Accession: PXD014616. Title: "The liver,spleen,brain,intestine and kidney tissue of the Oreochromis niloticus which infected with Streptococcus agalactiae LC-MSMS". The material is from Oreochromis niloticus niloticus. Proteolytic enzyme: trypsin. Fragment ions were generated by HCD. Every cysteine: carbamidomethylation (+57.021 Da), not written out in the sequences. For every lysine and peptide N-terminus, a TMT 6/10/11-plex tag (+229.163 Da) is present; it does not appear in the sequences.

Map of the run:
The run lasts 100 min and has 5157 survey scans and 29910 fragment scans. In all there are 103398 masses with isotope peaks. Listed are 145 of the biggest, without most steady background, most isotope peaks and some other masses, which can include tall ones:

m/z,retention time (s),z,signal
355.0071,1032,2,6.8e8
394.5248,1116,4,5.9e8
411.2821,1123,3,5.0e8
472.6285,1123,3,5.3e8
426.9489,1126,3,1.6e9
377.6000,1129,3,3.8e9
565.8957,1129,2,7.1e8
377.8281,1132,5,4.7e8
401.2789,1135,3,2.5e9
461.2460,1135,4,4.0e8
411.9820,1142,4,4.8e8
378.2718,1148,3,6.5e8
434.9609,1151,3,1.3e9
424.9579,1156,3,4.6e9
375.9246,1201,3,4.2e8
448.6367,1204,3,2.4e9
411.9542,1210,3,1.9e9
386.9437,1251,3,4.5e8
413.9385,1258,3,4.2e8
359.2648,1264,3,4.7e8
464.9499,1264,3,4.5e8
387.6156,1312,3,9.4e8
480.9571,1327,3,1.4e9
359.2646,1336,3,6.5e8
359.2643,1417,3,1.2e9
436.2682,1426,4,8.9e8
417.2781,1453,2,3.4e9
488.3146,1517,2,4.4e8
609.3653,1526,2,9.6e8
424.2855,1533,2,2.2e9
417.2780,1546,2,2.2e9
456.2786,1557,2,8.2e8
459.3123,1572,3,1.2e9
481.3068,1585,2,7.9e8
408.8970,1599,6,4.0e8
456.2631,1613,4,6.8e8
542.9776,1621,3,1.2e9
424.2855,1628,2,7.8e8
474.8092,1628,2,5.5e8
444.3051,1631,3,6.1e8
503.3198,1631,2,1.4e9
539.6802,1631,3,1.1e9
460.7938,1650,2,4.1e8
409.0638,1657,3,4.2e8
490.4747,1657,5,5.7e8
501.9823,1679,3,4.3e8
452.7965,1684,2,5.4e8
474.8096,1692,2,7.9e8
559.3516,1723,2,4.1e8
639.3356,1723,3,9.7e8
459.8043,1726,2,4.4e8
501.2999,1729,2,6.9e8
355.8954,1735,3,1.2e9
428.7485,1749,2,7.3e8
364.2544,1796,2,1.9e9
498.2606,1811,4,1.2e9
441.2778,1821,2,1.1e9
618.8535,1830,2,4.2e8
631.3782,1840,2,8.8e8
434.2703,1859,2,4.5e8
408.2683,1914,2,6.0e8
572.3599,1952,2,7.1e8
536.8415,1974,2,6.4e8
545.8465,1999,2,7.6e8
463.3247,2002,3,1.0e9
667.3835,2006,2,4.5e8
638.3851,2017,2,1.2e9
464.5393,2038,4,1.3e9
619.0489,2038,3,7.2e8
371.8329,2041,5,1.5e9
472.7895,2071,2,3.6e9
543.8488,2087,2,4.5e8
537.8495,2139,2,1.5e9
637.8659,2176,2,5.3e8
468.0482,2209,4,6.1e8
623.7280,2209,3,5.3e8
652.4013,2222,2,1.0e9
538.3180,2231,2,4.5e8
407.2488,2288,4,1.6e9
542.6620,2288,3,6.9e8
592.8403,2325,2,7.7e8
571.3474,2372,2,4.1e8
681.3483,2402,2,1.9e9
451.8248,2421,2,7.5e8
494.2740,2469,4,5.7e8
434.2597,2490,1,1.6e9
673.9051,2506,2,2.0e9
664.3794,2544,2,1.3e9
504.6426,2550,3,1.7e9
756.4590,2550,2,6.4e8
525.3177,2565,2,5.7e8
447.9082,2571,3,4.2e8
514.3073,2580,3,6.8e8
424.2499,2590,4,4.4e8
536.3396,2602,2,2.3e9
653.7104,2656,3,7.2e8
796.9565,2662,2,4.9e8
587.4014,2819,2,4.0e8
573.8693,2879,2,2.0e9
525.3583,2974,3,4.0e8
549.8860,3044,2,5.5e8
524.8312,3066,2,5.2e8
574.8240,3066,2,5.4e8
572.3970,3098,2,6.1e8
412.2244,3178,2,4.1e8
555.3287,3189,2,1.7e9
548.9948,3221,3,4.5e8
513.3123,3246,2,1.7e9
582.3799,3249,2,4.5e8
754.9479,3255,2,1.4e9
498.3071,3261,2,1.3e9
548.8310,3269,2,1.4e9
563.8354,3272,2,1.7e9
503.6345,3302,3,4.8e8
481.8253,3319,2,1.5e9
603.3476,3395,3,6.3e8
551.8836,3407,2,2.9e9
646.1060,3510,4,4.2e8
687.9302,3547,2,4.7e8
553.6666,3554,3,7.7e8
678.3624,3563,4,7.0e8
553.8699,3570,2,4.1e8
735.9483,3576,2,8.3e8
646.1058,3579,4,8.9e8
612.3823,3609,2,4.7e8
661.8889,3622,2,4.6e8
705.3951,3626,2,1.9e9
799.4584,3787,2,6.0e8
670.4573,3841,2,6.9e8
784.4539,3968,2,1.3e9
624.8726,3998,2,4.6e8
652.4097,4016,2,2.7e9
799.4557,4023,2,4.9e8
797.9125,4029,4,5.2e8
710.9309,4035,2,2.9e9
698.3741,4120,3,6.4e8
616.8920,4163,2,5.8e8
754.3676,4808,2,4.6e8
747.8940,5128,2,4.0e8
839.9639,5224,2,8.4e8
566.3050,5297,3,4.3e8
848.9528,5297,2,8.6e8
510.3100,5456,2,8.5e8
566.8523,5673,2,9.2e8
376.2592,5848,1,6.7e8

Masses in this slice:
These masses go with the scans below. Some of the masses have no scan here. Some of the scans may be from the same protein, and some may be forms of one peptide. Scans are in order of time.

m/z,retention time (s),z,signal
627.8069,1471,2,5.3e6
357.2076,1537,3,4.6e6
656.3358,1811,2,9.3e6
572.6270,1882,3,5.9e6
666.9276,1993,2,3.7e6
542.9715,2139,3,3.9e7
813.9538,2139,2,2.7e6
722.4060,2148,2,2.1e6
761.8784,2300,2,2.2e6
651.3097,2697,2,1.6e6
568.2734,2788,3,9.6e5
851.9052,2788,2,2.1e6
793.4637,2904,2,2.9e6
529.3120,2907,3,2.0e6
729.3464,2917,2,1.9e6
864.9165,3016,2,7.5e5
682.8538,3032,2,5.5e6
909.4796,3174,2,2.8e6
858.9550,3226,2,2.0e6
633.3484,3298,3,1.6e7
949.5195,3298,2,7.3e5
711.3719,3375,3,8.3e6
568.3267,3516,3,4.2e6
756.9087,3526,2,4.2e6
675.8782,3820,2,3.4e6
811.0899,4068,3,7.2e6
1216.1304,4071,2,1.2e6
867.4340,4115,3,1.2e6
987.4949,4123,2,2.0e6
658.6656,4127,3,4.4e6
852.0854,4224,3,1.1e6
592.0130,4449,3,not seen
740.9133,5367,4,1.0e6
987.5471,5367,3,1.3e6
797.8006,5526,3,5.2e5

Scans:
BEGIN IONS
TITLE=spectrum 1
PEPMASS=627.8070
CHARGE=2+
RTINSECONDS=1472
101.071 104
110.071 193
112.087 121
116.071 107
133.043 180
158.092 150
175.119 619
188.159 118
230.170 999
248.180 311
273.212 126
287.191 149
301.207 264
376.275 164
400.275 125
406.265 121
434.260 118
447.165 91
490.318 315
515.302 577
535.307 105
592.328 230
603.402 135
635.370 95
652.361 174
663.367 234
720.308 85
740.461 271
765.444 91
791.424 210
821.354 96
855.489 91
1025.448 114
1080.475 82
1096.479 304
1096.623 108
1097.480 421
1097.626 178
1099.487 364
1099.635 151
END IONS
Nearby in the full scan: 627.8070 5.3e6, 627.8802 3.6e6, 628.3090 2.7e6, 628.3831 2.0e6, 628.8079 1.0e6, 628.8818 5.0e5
Annotated peaks:
y1 +R	175.119
y6	720.308
y7 +T	821.354
b1 +G	287.191
b2 +F	434.260
b3 +T	535.307
b4 +G	592.328
b5 +A	663.367
b6 +Q	791.424
y1-NH3	158.092
y3-NH3	447.165
a2	406.265
a5	635.370
imm. Q	101.071
imm. R-NH3	112.087
imm. C(cam)	133.043
intact tag	230.170
Possible identities: {"GFTGAQCER": 0.99}
Source protein: Fibrillin-1 (FBN1, A0A669B268)

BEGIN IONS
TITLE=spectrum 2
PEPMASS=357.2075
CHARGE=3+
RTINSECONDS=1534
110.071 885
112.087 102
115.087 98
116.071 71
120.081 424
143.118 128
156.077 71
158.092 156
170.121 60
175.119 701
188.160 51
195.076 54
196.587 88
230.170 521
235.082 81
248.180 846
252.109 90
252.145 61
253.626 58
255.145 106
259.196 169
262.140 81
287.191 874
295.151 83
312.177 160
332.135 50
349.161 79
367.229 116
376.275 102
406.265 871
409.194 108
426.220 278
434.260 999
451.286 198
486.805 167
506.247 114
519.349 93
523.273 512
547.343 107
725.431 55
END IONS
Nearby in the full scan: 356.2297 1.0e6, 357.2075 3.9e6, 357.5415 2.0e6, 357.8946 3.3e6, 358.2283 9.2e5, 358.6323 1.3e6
Annotated peaks:
y1 +R	175.119
y2 +H	312.177
y3 +N	426.220
y4 +P	523.273
y4(2+)	262.140
b1 +G	287.191
b2 +F	434.260
b3 +I	547.343
y1-NH3	158.092
y2-NH3	295.151
y3-NH3	409.194
y4-NH3	506.247
y4-NH3(2+)	253.626
a1	259.196
a2	406.265
a3	519.349
internal NH	252.109
internal PNH	349.161
imm. H	110.071
imm. R-NH3	112.087
imm. F	120.081
intact tag	230.170
Possible identities: {"GFIPNHR": 0.99}
Source protein: Fibrillin-1 (FBN1, A0A669B268)

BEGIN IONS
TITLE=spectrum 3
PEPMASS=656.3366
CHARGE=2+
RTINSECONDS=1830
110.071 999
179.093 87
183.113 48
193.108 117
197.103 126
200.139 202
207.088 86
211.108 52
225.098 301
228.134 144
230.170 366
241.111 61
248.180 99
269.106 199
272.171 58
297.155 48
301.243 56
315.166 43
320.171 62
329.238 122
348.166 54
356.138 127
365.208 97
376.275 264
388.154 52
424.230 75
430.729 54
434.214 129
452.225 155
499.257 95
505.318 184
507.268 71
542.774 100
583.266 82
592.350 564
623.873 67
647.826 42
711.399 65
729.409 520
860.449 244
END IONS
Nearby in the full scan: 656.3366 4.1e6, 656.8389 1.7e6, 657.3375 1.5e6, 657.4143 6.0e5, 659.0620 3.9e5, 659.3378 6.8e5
Annotated peaks: -
Possible identities: no reliable match

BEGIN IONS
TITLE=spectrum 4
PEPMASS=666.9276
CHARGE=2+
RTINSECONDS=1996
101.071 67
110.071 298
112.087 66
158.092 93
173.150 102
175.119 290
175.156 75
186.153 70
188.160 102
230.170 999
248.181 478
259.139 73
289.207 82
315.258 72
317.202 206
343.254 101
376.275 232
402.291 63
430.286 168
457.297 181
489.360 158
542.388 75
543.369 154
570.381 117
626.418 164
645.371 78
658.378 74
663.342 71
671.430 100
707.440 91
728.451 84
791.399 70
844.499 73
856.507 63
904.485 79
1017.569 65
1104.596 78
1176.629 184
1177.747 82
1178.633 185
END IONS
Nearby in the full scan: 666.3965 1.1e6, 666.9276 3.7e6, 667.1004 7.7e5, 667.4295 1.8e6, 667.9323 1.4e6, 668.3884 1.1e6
Annotated peaks:
y1 +K	376.275
y2 +L	489.360
y3 +H	626.418
b1 +L	343.254
b2 +N	457.297
b3 +L	570.381
b4 +H	707.440
b5 +H	844.499
a1	315.258
a3	542.388
imm. H	110.071
intact tag	230.170
Possible identities: {"LNLHHLK": 0.90}
Source protein: Uncharacterized protein (I3KZI3)

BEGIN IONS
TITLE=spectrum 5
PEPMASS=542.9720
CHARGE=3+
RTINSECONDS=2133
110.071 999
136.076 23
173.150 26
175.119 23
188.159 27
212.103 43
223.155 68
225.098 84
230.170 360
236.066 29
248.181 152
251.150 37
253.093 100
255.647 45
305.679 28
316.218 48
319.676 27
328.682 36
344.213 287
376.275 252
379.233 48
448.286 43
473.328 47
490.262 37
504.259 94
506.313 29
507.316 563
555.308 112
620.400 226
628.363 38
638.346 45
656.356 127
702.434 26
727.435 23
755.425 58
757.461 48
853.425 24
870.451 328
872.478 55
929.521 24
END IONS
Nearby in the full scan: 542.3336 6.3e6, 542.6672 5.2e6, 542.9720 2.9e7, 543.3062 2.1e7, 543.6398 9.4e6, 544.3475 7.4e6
Annotated peaks:
y1 +K	376.275
y2 +M	507.316
y3 +I	620.400
y4 +H	757.461
y4(2+)	379.233
y5 +D	872.478
b1 +N	344.213
b3 +PN	555.308
b4 +T	656.356
b5 +V	755.425
b6 +D	870.451
b7(2+) +H	504.259
b4-H2O	638.346
b6-NH3	853.425
a1	316.218
a4	628.363
a5	727.435
internal PN	212.103
internal HI-CO	223.155
internal DH-CO	225.098
internal HI	251.150
internal DH	253.093
imm. H	110.071
intact tag	230.170
Possible identities: {"NPNTVDHIMK": 0.99}
Source protein: Protein S100 (s100a10b, I3JGI1)

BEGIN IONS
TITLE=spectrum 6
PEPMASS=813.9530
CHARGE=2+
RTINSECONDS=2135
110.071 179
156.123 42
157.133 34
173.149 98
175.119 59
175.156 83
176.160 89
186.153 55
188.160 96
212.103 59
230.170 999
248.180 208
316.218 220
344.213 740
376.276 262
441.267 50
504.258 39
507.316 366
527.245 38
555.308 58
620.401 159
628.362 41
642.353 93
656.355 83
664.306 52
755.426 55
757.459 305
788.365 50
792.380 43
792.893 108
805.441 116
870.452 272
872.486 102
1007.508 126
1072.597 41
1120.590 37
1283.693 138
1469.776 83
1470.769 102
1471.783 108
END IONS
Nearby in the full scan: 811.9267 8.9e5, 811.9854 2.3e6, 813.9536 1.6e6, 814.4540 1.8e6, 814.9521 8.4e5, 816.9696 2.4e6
The same neutral mass as scan 5, at another charge and at about the same time. Shared peaks include scan 5's b5, b6, b7(2+), y1, y2, y3, y4 and y5.
Annotated peaks:
y1 +K	376.276
y2 +M	507.316
y3 +I	620.401
y4 +H	757.459
y5 +D	872.486
y7 +TV	1072.597
y9 +PN	1283.693
y9(2+)	642.353
b1 +N	344.213
b2 +P	441.267
b3 +N	555.308
b4 +T	656.355
b5 +V	755.426
b6 +D	870.452
b7 +H	1007.508
b7(2+)	504.258
b8 +I	1120.590
a1	316.218
a4	628.362
precursor-NH3(2+)	805.441
internal PN	212.103
internal PNTVD	527.245
internal PNTVDH	664.306
imm. H	110.071
intact tag	230.170
Possible identities: {"NPNTVDHIMK": 0.99}
Source protein: Protein S100 (s100a10b, I3JGI1)

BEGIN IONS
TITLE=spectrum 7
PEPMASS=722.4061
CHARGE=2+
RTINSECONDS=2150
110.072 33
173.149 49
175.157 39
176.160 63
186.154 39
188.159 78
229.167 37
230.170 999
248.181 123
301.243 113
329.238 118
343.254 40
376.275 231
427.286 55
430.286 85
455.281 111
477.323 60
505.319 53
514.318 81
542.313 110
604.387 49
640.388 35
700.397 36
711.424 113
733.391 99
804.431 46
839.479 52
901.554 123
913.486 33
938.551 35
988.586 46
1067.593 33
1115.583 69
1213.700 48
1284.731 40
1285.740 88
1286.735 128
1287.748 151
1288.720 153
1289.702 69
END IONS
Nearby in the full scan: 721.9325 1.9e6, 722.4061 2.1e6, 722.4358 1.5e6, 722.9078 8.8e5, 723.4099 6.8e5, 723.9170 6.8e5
Annotated peaks:
y1 +K	376.275
y2 +T	477.323
y3 +Y	640.388
y4 +A	711.424
y6 +SD	913.486
y8 +TT	1115.583
b1 +V	329.238
b2 +T	430.286
b5 +TSD	733.391
b6 +A	804.431
a1	301.243
intact tag	230.170
Possible identities: {"VTTSDAYTK": 0.99}
Source protein: Tripartite motif containing 105 (trim105, A0A669BRK0)

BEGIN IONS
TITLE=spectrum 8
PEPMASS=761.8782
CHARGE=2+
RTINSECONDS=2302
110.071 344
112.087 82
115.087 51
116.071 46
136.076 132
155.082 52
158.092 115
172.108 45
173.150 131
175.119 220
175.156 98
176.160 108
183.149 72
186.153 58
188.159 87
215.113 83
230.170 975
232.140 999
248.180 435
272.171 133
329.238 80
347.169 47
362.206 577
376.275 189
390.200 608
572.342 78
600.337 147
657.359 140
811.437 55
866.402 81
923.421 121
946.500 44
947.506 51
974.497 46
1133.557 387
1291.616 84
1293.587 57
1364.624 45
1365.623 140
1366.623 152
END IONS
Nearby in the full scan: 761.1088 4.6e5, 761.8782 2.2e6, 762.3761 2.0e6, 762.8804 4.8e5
Annotated peaks:
y1 +R	175.119
y2 +G	232.140
y3 +D	347.169
y8	866.402
y9 +G	923.421
y11 +PL	1133.557
b1 +C	390.200
b3 +PL	600.337
b4 +G	657.359
b6 +PG	811.437
b7 +Y	974.497
b10 +TTD	1291.616
y1-NH3	158.092
y2-NH3	215.113
a1	362.206
a3	572.342
a7	946.500
internal GP	155.082
imm. R-NH3	112.087
imm. Y	136.076
intact tag	230.170
a7 isotope	947.506
Possible identities: {"CPLGPGYTTDGR": 0.99}
Source protein: Fibrillin-1 (FBN1, A0A669B268)

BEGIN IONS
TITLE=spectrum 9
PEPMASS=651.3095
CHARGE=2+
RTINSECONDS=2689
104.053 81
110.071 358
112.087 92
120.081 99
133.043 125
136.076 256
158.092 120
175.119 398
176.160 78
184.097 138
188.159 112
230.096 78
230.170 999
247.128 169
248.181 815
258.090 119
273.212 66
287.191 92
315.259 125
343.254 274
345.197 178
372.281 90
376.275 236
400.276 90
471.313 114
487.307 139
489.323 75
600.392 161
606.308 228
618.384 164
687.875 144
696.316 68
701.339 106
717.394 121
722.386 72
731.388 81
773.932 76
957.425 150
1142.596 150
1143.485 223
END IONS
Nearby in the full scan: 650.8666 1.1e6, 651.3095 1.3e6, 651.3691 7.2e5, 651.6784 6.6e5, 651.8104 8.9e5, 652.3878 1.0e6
Annotated peaks:
y1 +R	175.119
y5	696.316
y7 +FN	957.425
b1 +D	345.197
b3 +FN	606.308
y1-NH3	158.092
imm. R-NH3	112.087
imm. F	120.081
imm. C(cam)	133.043
imm. Y	136.076
intact tag	230.170
Possible identities: {"DFNPTCYR": 0.90}
Source protein: phosphoethanolamine N-methyltransferase (pmt, A0A669BUG6)

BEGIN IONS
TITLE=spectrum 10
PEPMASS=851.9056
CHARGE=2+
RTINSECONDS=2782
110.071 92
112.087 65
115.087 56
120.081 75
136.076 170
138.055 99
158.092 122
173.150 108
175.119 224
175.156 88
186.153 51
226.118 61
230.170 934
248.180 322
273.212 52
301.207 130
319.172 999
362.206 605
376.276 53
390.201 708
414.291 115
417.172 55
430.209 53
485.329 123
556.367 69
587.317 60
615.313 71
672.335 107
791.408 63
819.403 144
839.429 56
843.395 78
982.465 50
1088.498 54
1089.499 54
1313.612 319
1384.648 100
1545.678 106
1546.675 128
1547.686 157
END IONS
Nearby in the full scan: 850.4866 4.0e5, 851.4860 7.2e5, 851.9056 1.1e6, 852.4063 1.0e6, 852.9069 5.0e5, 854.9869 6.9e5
Annotated peaks:
y1 +R	175.119
y3 +GS	319.172
y10	1088.498
y12 +PQ	1313.612
b1 +C	390.201
b3 +PQ	615.313
b4 +G	672.335
b5 +F	819.403
b6 +Y	982.465
b10	1384.648
y1-NH3	158.092
y4-NH3	417.172
a1	362.206
a3	587.317
a5	791.408
precursor-NH3(2+)	843.395
internal PQ	226.118
internal PQGF	430.209
imm. R-NH3	112.087
imm. F	120.081
imm. Y	136.076
intact tag	230.170
y10 isotope	1089.499
Possible identities: {"CPQGFYTSVDGSR": 0.99}
Source protein: Fibrillin-1 (FBN1, A0A669B268)

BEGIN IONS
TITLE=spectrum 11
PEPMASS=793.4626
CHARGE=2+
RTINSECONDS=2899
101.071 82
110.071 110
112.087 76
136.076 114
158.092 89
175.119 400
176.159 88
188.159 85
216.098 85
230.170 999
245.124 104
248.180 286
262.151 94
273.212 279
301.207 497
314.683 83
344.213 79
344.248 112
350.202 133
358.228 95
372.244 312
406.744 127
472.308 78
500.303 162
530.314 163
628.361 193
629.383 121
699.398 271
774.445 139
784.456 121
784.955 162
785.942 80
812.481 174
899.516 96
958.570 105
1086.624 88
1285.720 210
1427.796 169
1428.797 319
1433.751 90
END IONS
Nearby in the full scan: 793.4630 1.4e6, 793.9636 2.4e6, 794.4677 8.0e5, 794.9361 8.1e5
Annotated peaks:
y1 +R	175.119
y2 +S	262.151
y6(2+)	344.213
y7 +S	774.445
y9 +AI	958.570
y10 +Q	1086.624
y12 +AQ	1285.720
b1 +A	301.207
b2 +A	372.244
b3 +Q	500.303
b4 +Q	628.361
b5 +A	699.398
b6 +I	812.481
b7 +S	899.516
y1-NH3	158.092
y2-NH3	245.124
a1	273.212
a2	344.248
a3	472.308
precursor-H2O(2+)	784.456
precursor-NH3(2+)	784.955
internal SQ	216.098
imm. Q	101.071
imm. R-NH3	112.087
intact tag	230.170
Possible identities: {"AAQQAISQVVVSR": 0.99}
Source protein: Sidoreflexin (SFXN1, A0A669BTZ5)

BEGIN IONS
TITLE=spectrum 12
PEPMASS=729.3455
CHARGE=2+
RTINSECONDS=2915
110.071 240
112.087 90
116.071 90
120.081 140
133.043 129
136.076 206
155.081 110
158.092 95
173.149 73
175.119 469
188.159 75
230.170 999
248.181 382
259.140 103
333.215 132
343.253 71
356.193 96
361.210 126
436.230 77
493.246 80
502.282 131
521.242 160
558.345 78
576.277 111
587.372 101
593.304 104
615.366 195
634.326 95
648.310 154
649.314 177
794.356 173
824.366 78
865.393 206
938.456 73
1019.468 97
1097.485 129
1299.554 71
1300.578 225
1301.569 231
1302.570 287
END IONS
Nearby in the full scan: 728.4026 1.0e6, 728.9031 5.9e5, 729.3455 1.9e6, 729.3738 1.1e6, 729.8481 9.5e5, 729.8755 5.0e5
Annotated peaks:
y1 +R	175.119
y5	593.304
y7 +CA	824.366
y9 +CI	1097.485
b1 +M	361.210
b2 +C	521.242
b3 +I	634.326
b4 +C	794.356
b5 +A	865.393
b7 +PG	1019.468
y1-NH3	158.092
y2-NH3	259.140
y5-NH3	576.277
a1	333.215
a2	493.246
imm. R-NH3	112.087
imm. C(cam)	133.043
imm. Y	136.076
intact tag	230.170
Possible identities: {"MCICAPGYTR": 0.99}
Source protein: Fibrillin-1 (FBN1, A0A669B268)

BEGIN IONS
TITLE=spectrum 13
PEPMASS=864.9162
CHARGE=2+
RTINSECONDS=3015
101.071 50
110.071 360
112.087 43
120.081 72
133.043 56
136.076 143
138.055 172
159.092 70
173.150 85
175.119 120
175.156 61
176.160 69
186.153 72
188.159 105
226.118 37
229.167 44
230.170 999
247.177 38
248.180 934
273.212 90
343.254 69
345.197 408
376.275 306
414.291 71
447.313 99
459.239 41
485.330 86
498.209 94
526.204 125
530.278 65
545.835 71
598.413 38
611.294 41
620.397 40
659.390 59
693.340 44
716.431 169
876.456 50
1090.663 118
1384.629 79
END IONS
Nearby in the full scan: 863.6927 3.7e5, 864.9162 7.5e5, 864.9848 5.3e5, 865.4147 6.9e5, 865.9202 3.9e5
Annotated peaks:
y1 +K	376.275
y4 +PGW	716.431
y5 +C	876.456
y9	1384.629
b1 +N(+0.98)	345.197
b2 +N	459.239
b3 +A	530.278
b4 +Y	693.340
imm. C(cam)	133.043
imm. Y	136.076
imm. W	159.092
intact tag	230.170
Possible identities: {"N(+0.98)NAYCCPGWK": 0.99}
Source protein: Fibrillin-1 (FBN1, A0A669B268)

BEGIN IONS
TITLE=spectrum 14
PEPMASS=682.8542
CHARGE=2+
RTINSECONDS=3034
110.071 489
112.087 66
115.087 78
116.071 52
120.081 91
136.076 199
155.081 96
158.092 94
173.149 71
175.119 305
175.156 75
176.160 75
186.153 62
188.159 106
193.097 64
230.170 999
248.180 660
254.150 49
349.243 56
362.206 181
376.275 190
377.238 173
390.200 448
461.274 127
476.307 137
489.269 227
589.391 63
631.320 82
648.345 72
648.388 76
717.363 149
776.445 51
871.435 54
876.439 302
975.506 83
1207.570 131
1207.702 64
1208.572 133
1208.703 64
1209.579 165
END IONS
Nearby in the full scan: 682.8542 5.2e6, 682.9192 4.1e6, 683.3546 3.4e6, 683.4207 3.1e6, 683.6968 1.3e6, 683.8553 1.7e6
Annotated peaks:
y1 +R	175.119
y6	648.345
y8 +PM	876.439
y9 +V	975.506
b1 +C	390.200
b2 +V	489.269
b4 +PM	717.363
b6 +PG	871.435
y1-NH3	158.092
y6-NH3	631.320
a1	362.206
a2	461.274
internal PGV	254.150
imm. R-NH3	112.087
imm. Y	136.076
intact tag	230.170
Possible identities: {"CVPMPGVGYR": 0.99}
Source protein: Fibrillin-1 (FBN1, A0A669B268)

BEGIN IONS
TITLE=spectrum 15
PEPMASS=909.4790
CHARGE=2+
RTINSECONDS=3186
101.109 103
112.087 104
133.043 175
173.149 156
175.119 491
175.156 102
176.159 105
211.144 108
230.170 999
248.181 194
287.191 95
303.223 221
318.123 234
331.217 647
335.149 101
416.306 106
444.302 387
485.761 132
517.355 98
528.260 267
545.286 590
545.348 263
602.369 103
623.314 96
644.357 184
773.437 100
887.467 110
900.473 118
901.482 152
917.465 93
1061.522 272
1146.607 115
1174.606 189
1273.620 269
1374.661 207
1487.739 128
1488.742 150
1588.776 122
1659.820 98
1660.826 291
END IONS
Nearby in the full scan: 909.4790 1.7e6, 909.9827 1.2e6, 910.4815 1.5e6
Annotated peaks:
y1 +R	175.119
y2 +C	335.149
y4 +PI	545.286
y5 +V	644.357
y7 +CI	917.465
y11	1273.620
y12 +T	1374.661
y13 +L	1487.739
b1 +T	331.217
b2 +L	444.302
b3 +T	545.348
b4 +G	602.369
b6 +GN	773.437
b8 +QC	1061.522
b9 +I	1174.606
y2-NH3	318.123
y4-NH3	528.260
a1	303.223
a2	416.306
a3	517.355
a9	1146.607
precursor-H2O(2+)	900.473
internal PI	211.144
imm. R-NH3	112.087
imm. C(cam)	133.043
intact tag	230.170
y13 isotope	1488.742
Possible identities: {"TLTGGNQCIVPICR": 0.99}
Source protein: Fibrillin-1 (FBN1, A0A669B268)

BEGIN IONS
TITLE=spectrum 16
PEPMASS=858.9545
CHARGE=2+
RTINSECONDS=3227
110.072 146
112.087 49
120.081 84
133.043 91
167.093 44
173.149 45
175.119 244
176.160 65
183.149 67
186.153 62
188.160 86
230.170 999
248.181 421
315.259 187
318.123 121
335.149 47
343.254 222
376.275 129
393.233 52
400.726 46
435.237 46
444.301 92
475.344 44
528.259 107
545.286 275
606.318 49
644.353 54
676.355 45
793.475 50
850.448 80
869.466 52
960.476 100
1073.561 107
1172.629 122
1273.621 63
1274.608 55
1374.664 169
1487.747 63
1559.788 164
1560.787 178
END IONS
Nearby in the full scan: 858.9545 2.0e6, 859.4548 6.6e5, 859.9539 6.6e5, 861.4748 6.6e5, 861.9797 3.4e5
Relative to scan 15, the neutral mass is about 101.05 Da lighter. Shared peaks include scan 15's y1, y2, y4, y5, y11 and y12. Moved by the same mass: scan 15's b2 to 343.254 (b1 here), b3 to 444.301 (b2 here), b8 to 960.476 (b7 here), b9 to 1073.561 (b8 here).
Annotated peaks:
y1 +R	175.119
y2 +C	335.149
y4 +PI	545.286
y5 +V	644.353
y11	1273.621
y12 +T	1374.664
b1 +L	343.254
b2 +T	444.301
b7	960.476
b8 +I	1073.561
b9 +V	1172.629
y2-NH3	318.123
y4-NH3	528.259
a1	315.259
precursor-NH3(2+)	850.448
imm. R-NH3	112.087
imm. C(cam)	133.043
intact tag	230.170
Possible identities: {"LTGGNQCIVPICR": 0.99}
Source protein: Fibrillin-1 (FBN1, A0A669B268)

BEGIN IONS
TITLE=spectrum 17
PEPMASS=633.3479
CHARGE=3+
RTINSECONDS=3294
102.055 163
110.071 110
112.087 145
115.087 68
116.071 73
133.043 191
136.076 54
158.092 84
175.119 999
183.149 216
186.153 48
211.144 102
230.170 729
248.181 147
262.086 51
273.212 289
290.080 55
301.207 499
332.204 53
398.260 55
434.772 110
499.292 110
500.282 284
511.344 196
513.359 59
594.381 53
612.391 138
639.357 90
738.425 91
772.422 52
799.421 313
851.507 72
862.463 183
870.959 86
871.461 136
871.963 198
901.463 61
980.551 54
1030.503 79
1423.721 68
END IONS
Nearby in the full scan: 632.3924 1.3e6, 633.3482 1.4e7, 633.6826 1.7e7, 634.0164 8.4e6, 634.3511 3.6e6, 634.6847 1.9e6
Annotated peaks:
y1 +R	175.119
y4 +PLD	500.282
y7(2+) +LVR	434.772
y8(2+) +E	499.292
y13(2+)	799.421
b1 +A	301.207
b2 +P	398.260
b3 +L	511.344
b4 +T	612.391
b5 +C	772.422
b6 +E	901.463
b7 +E	1030.503
b13(2+)	862.463
y1-NH3	158.092
y5-NH3	639.357
y6-NH3	738.425
y7-NH3	851.507
y8-NH3	980.551
b4-H2O	594.381
a1	273.212
internal PL-CO	183.149
internal PL	211.144
internal TC	262.086
internal CE	290.080
imm. E	102.055
imm. R-NH3	112.087
imm. C(cam)	133.043
intact tag	230.170
Possible identities: {"APLTCEELVRPLDR": 0.99}
Source protein: Uncharacterized protein (I3KZI3)

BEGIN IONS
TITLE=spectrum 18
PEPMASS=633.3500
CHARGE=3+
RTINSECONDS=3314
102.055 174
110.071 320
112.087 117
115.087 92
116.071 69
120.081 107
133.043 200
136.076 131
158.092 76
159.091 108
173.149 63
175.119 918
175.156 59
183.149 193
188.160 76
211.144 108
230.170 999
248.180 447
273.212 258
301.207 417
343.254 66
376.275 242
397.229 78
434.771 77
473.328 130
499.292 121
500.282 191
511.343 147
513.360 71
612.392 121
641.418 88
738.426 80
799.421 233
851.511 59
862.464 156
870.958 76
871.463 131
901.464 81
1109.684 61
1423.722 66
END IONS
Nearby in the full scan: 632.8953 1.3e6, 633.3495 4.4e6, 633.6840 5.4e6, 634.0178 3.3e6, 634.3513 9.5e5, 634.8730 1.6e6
Same precursor as scan 17 and at about the same time. Shared peaks include that scan's b4, b6, b13(2+), y1, y4, y7(2+), y8(2+) and y13(2+).
Annotated peaks:
y1 +R	175.119
y4 +PLD	500.282
y7(2+) +LVR	434.771
y8(2+) +E	499.292
y13(2+)	799.421
b1 +A	301.207
b3 +PL	511.343
b4 +T	612.392
b6 +CE	901.464
b13(2+)	862.464
y1-NH3	158.092
y6-NH3	738.426
y7-NH3	851.511
a1	273.212
internal PL-CO	183.149
internal PL	211.144
imm. E	102.055
imm. R-NH3	112.087
imm. C(cam)	133.043
intact tag	230.170
Possible identities: {"APLTCEELVRPLDR": 0.99}
Source protein: Uncharacterized protein (I3KZI3)

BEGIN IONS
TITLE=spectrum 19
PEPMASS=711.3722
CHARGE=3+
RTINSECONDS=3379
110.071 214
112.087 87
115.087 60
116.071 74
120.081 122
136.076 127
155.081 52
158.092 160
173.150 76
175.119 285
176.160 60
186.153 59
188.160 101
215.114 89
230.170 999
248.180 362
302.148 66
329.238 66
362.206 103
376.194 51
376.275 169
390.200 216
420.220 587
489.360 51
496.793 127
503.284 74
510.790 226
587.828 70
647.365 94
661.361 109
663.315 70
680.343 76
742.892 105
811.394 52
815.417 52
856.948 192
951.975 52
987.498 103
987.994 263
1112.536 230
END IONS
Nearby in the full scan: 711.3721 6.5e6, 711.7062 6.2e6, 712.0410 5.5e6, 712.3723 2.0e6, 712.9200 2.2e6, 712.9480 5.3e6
Annotated peaks:
y1 +R	175.119
y4 +TSG	420.220
y7 +YLD	811.394
y10 +PGF	1112.536
y12(2+) +CK	815.417
b1 +C	390.200
b2 +I	503.284
b3 +C	663.315
b4(2+) +K	510.790
b6(2+) +PG	587.828
b7(2+) +F	661.361
b8(2+) +Y	742.892
b10(2+) +LD	856.948
y1-NH3	158.092
y2-NH3	215.114
y3-NH3	302.148
a1	362.206
internal PG	155.081
imm. R-NH3	112.087
imm. F	120.081
imm. Y	136.076
intact tag	230.170
Possible identities: {"CICKPGFYLDTSGR": 0.99}
Source protein: Fibrillin-1 (FBN1, A0A669B268)

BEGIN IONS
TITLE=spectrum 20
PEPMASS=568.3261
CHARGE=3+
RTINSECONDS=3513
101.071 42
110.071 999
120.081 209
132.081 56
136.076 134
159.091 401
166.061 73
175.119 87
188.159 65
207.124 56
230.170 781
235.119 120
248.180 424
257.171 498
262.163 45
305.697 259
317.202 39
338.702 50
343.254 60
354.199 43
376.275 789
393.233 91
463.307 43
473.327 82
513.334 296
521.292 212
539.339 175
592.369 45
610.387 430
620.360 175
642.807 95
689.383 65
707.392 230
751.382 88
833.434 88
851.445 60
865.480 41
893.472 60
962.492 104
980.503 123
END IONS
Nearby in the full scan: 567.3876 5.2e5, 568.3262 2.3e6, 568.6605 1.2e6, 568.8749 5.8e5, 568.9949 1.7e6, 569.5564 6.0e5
Annotated peaks:
y1 +K	376.275
y2 +H	513.334
y2(2+)	257.171
y3 +P	610.387
y3(2+)	305.697
b1 +Y	393.233
b2 +Q	521.292
b3 +V	620.360
b4 +S	707.392
b5 +W	893.472
b6 +S	980.503
b4-H2O	689.383
b6-H2O	962.492
a3	592.369
a5	865.480
internal PH-CO	207.124
internal PH	235.119
imm. Q	101.071
imm. H	110.071
imm. Y	136.076
imm. W	159.091
intact tag	230.170
Possible identities: {"YQVSWSLPHK": 0.99}
Source protein: Translocon-associated protein subunit delta (SSR4, A0A669C2A9)

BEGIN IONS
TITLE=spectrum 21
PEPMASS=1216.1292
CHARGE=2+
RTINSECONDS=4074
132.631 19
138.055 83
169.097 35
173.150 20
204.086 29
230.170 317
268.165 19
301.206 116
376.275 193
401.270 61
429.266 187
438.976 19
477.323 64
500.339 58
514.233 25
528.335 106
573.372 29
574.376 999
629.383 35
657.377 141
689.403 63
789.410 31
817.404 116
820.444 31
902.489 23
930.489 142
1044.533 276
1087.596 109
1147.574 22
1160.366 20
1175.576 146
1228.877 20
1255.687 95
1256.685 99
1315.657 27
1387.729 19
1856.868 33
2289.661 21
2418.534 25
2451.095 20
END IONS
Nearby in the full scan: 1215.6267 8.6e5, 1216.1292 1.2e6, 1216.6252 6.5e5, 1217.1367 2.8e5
Annotated peaks:
y1 +K	376.275
y2 +T	477.323
y3 +P	574.376
y4 +D	689.403
y5 +M	820.444
y8 +PAV	1087.596
y10 +PA	1255.687
b1 +A	301.206
b2 +Q	429.266
b3 +V	528.335
b4 +E	657.377
b5 +C	817.404
b6 +L	930.489
b7 +N	1044.533
b8 +M	1175.576
y6-NH3	902.489
a2	401.270
a3	500.339
a4	629.383
a5	789.410
a8	1147.574
internal PA	169.097
internal PAV	268.165
internal PAVMD	514.233
intact tag	230.170
y10 isotope	1256.685
Possible identities: {"AQVECLNMPAPAVMDPTK selected as M+1": 0.99}
Source protein: Uncharacterized protein (I3KZI3)

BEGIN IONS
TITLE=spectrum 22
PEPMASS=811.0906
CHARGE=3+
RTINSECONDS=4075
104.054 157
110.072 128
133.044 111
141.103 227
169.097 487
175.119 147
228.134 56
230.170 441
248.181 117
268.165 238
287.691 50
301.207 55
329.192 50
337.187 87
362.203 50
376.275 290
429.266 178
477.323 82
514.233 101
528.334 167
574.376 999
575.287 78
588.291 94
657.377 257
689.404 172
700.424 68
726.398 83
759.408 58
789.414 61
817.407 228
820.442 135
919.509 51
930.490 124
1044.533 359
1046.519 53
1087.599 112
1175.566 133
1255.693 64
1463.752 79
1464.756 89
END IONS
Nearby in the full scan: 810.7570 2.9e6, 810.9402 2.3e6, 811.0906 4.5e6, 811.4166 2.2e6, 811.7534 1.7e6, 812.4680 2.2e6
Annotated peaks:
y1 +K	376.275
y2 +T	477.323
y3 +P	574.376
y3(2+)	287.691
y4 +D	689.404
y5 +M	820.442
y6 +V	919.509
y8 +PA	1087.599
y10 +PA	1255.693
b1 +A	301.207
b2 +Q	429.266
b3 +V	528.334
b4 +E	657.377
b5 +C	817.407
b6 +L	930.490
b7 +N	1044.533
b8 +M	1175.566
a5	789.414
internal PA-CO	141.103
internal PA	169.097
internal QV	228.134
internal PAV	268.165
internal PAPA	337.187
internal PAVMD	514.233
imm. M	104.054
imm. C(cam)	133.044
intact tag	230.170
Possible identities: {"AQVECLNMPAPAVMDPTK selected as M+1": 0.99}
Source protein: Uncharacterized protein (I3KZI3)

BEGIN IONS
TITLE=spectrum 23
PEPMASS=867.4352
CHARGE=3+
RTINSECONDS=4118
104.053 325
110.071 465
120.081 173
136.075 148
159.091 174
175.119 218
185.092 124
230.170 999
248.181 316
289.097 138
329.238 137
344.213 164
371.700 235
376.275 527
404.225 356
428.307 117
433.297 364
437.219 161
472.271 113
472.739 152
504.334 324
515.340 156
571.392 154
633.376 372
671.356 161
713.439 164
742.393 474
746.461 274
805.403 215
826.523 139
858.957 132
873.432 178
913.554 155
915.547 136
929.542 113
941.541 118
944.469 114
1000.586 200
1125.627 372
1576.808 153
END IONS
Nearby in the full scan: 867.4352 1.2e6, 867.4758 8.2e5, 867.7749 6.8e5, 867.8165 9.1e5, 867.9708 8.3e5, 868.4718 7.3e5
Annotated peaks:
y1 +R	175.119
y5	571.392
y9	941.541
y11 +PS	1125.627
b5	671.356
b6 +A	742.393
b7 +M	873.432
b8 +A	944.469
imm. M	104.053
intact tag	230.170
Possible identities: {"GPDTAAMAASNASTPSPSADLLGIR": 0.90}
Source protein: AP-2 complex subunit alpha (AP2A1, I3JLS8)

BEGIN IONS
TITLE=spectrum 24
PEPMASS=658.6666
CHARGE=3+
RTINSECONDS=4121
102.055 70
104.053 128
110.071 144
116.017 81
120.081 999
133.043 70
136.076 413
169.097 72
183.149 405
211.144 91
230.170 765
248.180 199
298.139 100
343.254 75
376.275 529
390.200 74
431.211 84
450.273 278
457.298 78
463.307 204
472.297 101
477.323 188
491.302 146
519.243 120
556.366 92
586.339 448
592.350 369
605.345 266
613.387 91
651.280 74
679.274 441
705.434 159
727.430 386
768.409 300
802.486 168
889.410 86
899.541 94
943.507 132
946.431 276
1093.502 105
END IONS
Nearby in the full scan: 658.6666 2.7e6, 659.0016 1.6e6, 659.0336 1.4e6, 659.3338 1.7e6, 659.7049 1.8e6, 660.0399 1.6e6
Annotated peaks:
y1 +K	376.275
y2 +D	491.302
y3 +N	605.345
y4 +Y	768.409
b1 +C	390.200
b2 +E	519.243
b3 +C	679.274
b5 +PI	889.410
b6 +G	946.431
b7 +F	1093.502
a3	651.280
internal PI-CO	183.149
internal PI	211.144
imm. E	102.055
imm. F	120.081
imm. C(cam)	133.043
imm. Y	136.076
intact tag	230.170
Possible identities: {"CECPIGFIYNDK": 0.99}
Source protein: Fibrillin-1 (FBN1, A0A669B268)
Likely co-fragmented peptide: LENPPYMPPLESK, 3+, precursor 658.36. Ions: y2 463.307, b2 472.297, b3 586.339, y3 592.350, y4 705.434, y5 802.486, y6 899.541, b6 943.507

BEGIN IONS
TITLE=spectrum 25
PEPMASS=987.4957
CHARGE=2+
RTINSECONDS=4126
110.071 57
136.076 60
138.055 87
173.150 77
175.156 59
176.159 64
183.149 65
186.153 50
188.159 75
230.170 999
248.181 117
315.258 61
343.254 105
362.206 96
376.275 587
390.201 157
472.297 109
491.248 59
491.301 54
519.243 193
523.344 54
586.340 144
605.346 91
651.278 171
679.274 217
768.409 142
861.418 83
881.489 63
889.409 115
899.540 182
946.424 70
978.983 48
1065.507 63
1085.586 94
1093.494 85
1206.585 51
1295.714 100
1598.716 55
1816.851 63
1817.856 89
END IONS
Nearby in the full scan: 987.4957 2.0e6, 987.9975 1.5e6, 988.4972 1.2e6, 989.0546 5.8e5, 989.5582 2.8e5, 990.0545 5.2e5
The same neutral mass as scan 24, in a different charge state and at about the same time. The peaks in common include scan 24's b3, b5, b6, b7, y1, y2, y3 and y4.
Annotated peaks:
y1 +K	376.275
y2 +D	491.301
y3 +N	605.346
y4 +Y	768.409
y5 +I	881.489
y7 +GF	1085.586
y9 +PI	1295.714
b1 +C	390.201
b2 +E	519.243
b3 +C	679.274
b5 +PI	889.409
b6 +G	946.424
b7 +F	1093.494
b8 +I	1206.585
b11 +YND	1598.716
a1	362.206
a2	491.248
a3	651.278
a5	861.418
a7	1065.507
precursor-NH3(2+)	978.983
imm. Y	136.076
intact tag	230.170
Possible identities: {"CECPIGFIYNDK": 0.99}
Source protein: Fibrillin-1 (FBN1, A0A669B268)

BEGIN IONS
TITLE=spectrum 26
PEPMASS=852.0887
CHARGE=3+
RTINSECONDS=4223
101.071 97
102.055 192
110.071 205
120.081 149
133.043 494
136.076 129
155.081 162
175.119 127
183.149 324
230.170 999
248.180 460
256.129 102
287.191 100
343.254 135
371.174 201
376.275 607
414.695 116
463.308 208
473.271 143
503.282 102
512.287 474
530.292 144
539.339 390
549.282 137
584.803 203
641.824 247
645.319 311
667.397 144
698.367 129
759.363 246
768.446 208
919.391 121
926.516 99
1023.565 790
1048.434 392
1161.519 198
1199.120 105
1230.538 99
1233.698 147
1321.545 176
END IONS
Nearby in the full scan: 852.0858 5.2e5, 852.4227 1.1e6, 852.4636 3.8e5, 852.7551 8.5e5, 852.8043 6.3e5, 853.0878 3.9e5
Annotated peaks:
y1 +K	376.275
y2 +Y	539.339
y3 +Q	667.397
y4 +T	768.446
y6 +GT	926.516
y7 +P	1023.565
y7(2+)	512.287
y9 +PL	1233.698
b1 +G	287.191
b2 +W	473.271
b3 +G	530.292
b4 +N(+0.98)	645.319
b5 +N	759.363
b6 +C	919.391
b7 +E	1048.434
b8 +L	1161.519
b9 +C	1321.545
y7-H2O(2+)	503.282
internal PG	155.081
internal PGT	256.129
internal LCP	371.174
imm. Q	101.071
imm. E	102.055
imm. C(cam)	133.043
imm. Y	136.076
intact tag	230.170
Possible identities: {"GWGN(+0.98)NCELCPLPGTTQYK": 0.95}
Source protein: Fibrillin-1 (FBN1, A0A669B268)

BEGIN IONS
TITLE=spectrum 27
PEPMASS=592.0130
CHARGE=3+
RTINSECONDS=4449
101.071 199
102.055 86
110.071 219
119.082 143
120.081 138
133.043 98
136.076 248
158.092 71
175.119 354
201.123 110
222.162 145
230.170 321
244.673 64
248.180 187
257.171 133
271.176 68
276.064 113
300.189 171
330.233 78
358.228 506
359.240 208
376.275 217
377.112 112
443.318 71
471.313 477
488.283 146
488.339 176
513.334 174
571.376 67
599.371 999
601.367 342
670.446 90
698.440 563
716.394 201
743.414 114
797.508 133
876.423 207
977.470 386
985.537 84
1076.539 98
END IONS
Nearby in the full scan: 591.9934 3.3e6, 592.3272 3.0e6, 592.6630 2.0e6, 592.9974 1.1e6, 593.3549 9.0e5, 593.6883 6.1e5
Annotated peaks:
y1 +K	376.275
y2 +H	513.334
y2(2+)	257.171
b5	743.414
b7 +LE	985.537
imm. E	102.055
imm. H	110.071
imm. Y	136.076
intact tag	230.170
Possible identities: {"DVLEGLEYLHK": 0.65, "QLAGSGCFIIIIPR": 0.20, "other": 0.15}
Source protein: Serine/threonine-protein kinase OSR1 (oxsr1b, A0A669CI24), if the peptide is right
Likely co-fragmented peptide: QIQVVTCDLEALR, 3+, precursor 591.99. Ions: y1 175.119, y3 359.240, b2 471.313, y4 488.283, b3 599.371, y5 601.367, b4 698.440, y6 716.394, b5 797.508, y7 876.423, y8 977.470, y9 1076.539

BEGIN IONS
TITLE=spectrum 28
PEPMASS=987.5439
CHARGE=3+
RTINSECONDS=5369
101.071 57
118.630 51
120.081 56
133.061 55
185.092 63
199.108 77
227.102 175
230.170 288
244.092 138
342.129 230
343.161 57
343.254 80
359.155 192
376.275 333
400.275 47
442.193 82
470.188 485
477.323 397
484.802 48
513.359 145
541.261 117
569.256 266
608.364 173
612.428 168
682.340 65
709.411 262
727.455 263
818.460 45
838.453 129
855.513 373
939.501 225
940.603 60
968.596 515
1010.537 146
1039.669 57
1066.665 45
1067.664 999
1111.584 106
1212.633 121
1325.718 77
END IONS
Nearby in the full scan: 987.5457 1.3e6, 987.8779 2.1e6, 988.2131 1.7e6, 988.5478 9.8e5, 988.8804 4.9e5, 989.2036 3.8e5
Annotated peaks:
y1 +K	376.275
y2 +T	477.323
y3 +M	608.364
y4 +T	709.411
y5 +E	838.453
y6 +T	939.501
y7 +A	1010.537
y8 +T	1111.584
y9 +T	1212.633
y10 +L	1325.718
b1 +I	343.254
b2 +G	400.275
b3 +L	513.359
b4 +V	612.428
b5 +D	727.455
b6 +Q	855.513
b7 +L	968.596
b8 +V	1067.664
a7	940.603
a8	1039.669
internal PE-CO	199.108
internal PE	227.102
internal DQ	244.092
internal PED	342.129
internal VDQ	343.161
internal PEDQ	470.188
internal PEDQV	569.256
internal PEDQVL	682.340
imm. Q	101.071
intact tag	230.170
Possible identities: {"IGLVDQLVPEDQVLTTATETMTK": 0.99}
Source protein: Enoyl-CoA delta isomerase 1, mitochondrial (ECI1, A0A669EVV5)

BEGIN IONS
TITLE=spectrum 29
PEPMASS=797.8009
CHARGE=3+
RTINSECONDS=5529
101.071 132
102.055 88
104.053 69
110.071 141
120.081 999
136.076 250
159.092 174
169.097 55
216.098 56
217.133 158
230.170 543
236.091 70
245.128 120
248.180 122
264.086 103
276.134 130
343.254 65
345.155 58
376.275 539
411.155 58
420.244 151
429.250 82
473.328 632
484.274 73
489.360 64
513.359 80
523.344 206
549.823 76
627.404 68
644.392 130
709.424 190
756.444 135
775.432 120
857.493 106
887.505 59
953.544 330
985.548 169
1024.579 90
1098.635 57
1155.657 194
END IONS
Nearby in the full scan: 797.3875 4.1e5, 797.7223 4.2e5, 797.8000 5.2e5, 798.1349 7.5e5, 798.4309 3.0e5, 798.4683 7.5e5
Annotated peaks:
y1 +K	376.275
y2 +F	523.344
y3 +W	709.424
y5 +PF	953.544
y6 +A	1024.579
b1 +I	343.254
b3 +GL	513.359
b4 +N	627.404
b5 +E	756.444
b6 +T	857.493
b7 +Q	985.548
b8 +L	1098.635
b9 +G	1155.657
internal AP	169.097
internal PF-CO	217.133
internal PF	245.128
imm. Q	101.071
imm. E	102.055
imm. F	120.081
imm. W	159.092
intact tag	230.170
Possible identities: {"IGLNETQLGIVAPFWFK": 0.99}
Source protein: Enoyl-CoA delta isomerase 1, mitochondrial (ECI1, A0A669EVV5)

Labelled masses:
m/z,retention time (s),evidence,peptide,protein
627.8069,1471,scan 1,GFTGAQCER,FBN1
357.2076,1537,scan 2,GFIPNHR,FBN1
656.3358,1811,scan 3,unlabelled,-
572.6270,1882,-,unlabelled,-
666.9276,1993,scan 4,LNLHHLK,Uncharacterized protein (I3KZI3)
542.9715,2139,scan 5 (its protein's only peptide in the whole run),NPNTVDHIMK,s100a10b (rests on one peptide)
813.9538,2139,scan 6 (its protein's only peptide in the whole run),NPNTVDHIMK,s100a10b (rests on one peptide)
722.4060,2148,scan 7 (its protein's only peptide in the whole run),VTTSDAYTK,trim105 (rests on one peptide)
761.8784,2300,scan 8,CPLGPGYTTDGR,FBN1
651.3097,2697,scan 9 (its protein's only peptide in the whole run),DFNPTCYR,pmt (rests on one peptide)
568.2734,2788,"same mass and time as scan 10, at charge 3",CPQGFYTSVDGSR,FBN1
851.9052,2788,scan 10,CPQGFYTSVDGSR,FBN1
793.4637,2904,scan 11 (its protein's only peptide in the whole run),AAQQAISQVVVSR,SFXN1 (rests on one peptide)
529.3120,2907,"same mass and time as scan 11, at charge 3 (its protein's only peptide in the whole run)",AAQQAISQVVVSR,SFXN1 (rests on one peptide)
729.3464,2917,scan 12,MCICAPGYTR,FBN1
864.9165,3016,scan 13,N(+0.98)NAYCCPGWK,FBN1
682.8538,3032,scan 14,CVPMPGVGYR,FBN1
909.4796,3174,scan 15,TLTGGNQCIVPICR,FBN1
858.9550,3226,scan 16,LTGGNQCIVPICR,FBN1
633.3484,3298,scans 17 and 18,APLTCEELVRPLDR,Uncharacterized protein (I3KZI3)
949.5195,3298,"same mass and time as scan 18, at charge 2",APLTCEELVRPLDR,Uncharacterized protein (I3KZI3)
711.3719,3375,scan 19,CICKPGFYLDTSGR,FBN1
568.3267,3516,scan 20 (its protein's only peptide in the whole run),YQVSWSLPHK,SSR4 (rests on one peptide)
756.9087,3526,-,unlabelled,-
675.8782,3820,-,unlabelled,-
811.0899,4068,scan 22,AQVECLNMPAPAVMDPTK selected as M+1,Uncharacterized protein (I3KZI3)
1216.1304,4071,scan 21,AQVECLNMPAPAVMDPTK selected as M+1,Uncharacterized protein (I3KZI3)
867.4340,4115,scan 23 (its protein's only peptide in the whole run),GPDTAAMAASNASTPSPSADLLGIR,AP2A1 (rests on one peptide)
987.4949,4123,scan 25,CECPIGFIYNDK,FBN1
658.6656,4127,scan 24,CECPIGFIYNDK,FBN1
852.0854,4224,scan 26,GWGN(+0.98)NCELCPLPGTTQYK,FBN1
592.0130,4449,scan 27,DVLEGLEYLHK (uncertain),"oxsr1b, if the peptide is right"
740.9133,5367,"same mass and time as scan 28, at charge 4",IGLVDQLVPEDQVLTTATETMTK,ECI1
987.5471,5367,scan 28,IGLVDQLVPEDQVLTTATETMTK,ECI1
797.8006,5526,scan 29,IGLNETQLGIVAPFWFK,ECI1

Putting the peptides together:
- Scans 1, 2, 8, 10, 12, 13, 14, 15, 16, 19, 24, 25 and 26: 12 peptides of Fibrillin-1 (FBN1, A0A669B268). These scans cover residues 70-93, 178-186, 241-247, 322-334, 477-486, 616-629, 1766-1777, 2235-2244, 2332-2349 and 2352-2363 of its 2831 residues.
- Scans 4, 17, 18, 21 and 22: 3 peptides of Uncharacterized protein (I3KZI3). These scans cover residues 22-42 and 162-179 of its 203 residues.
- Scans 28 and 29: 2 peptides of Enoyl-CoA delta isomerase 1, mitochondrial (ECI1, A0A669EVV5). These scans cover residues 175-191 and 221-243 of its 303 residues.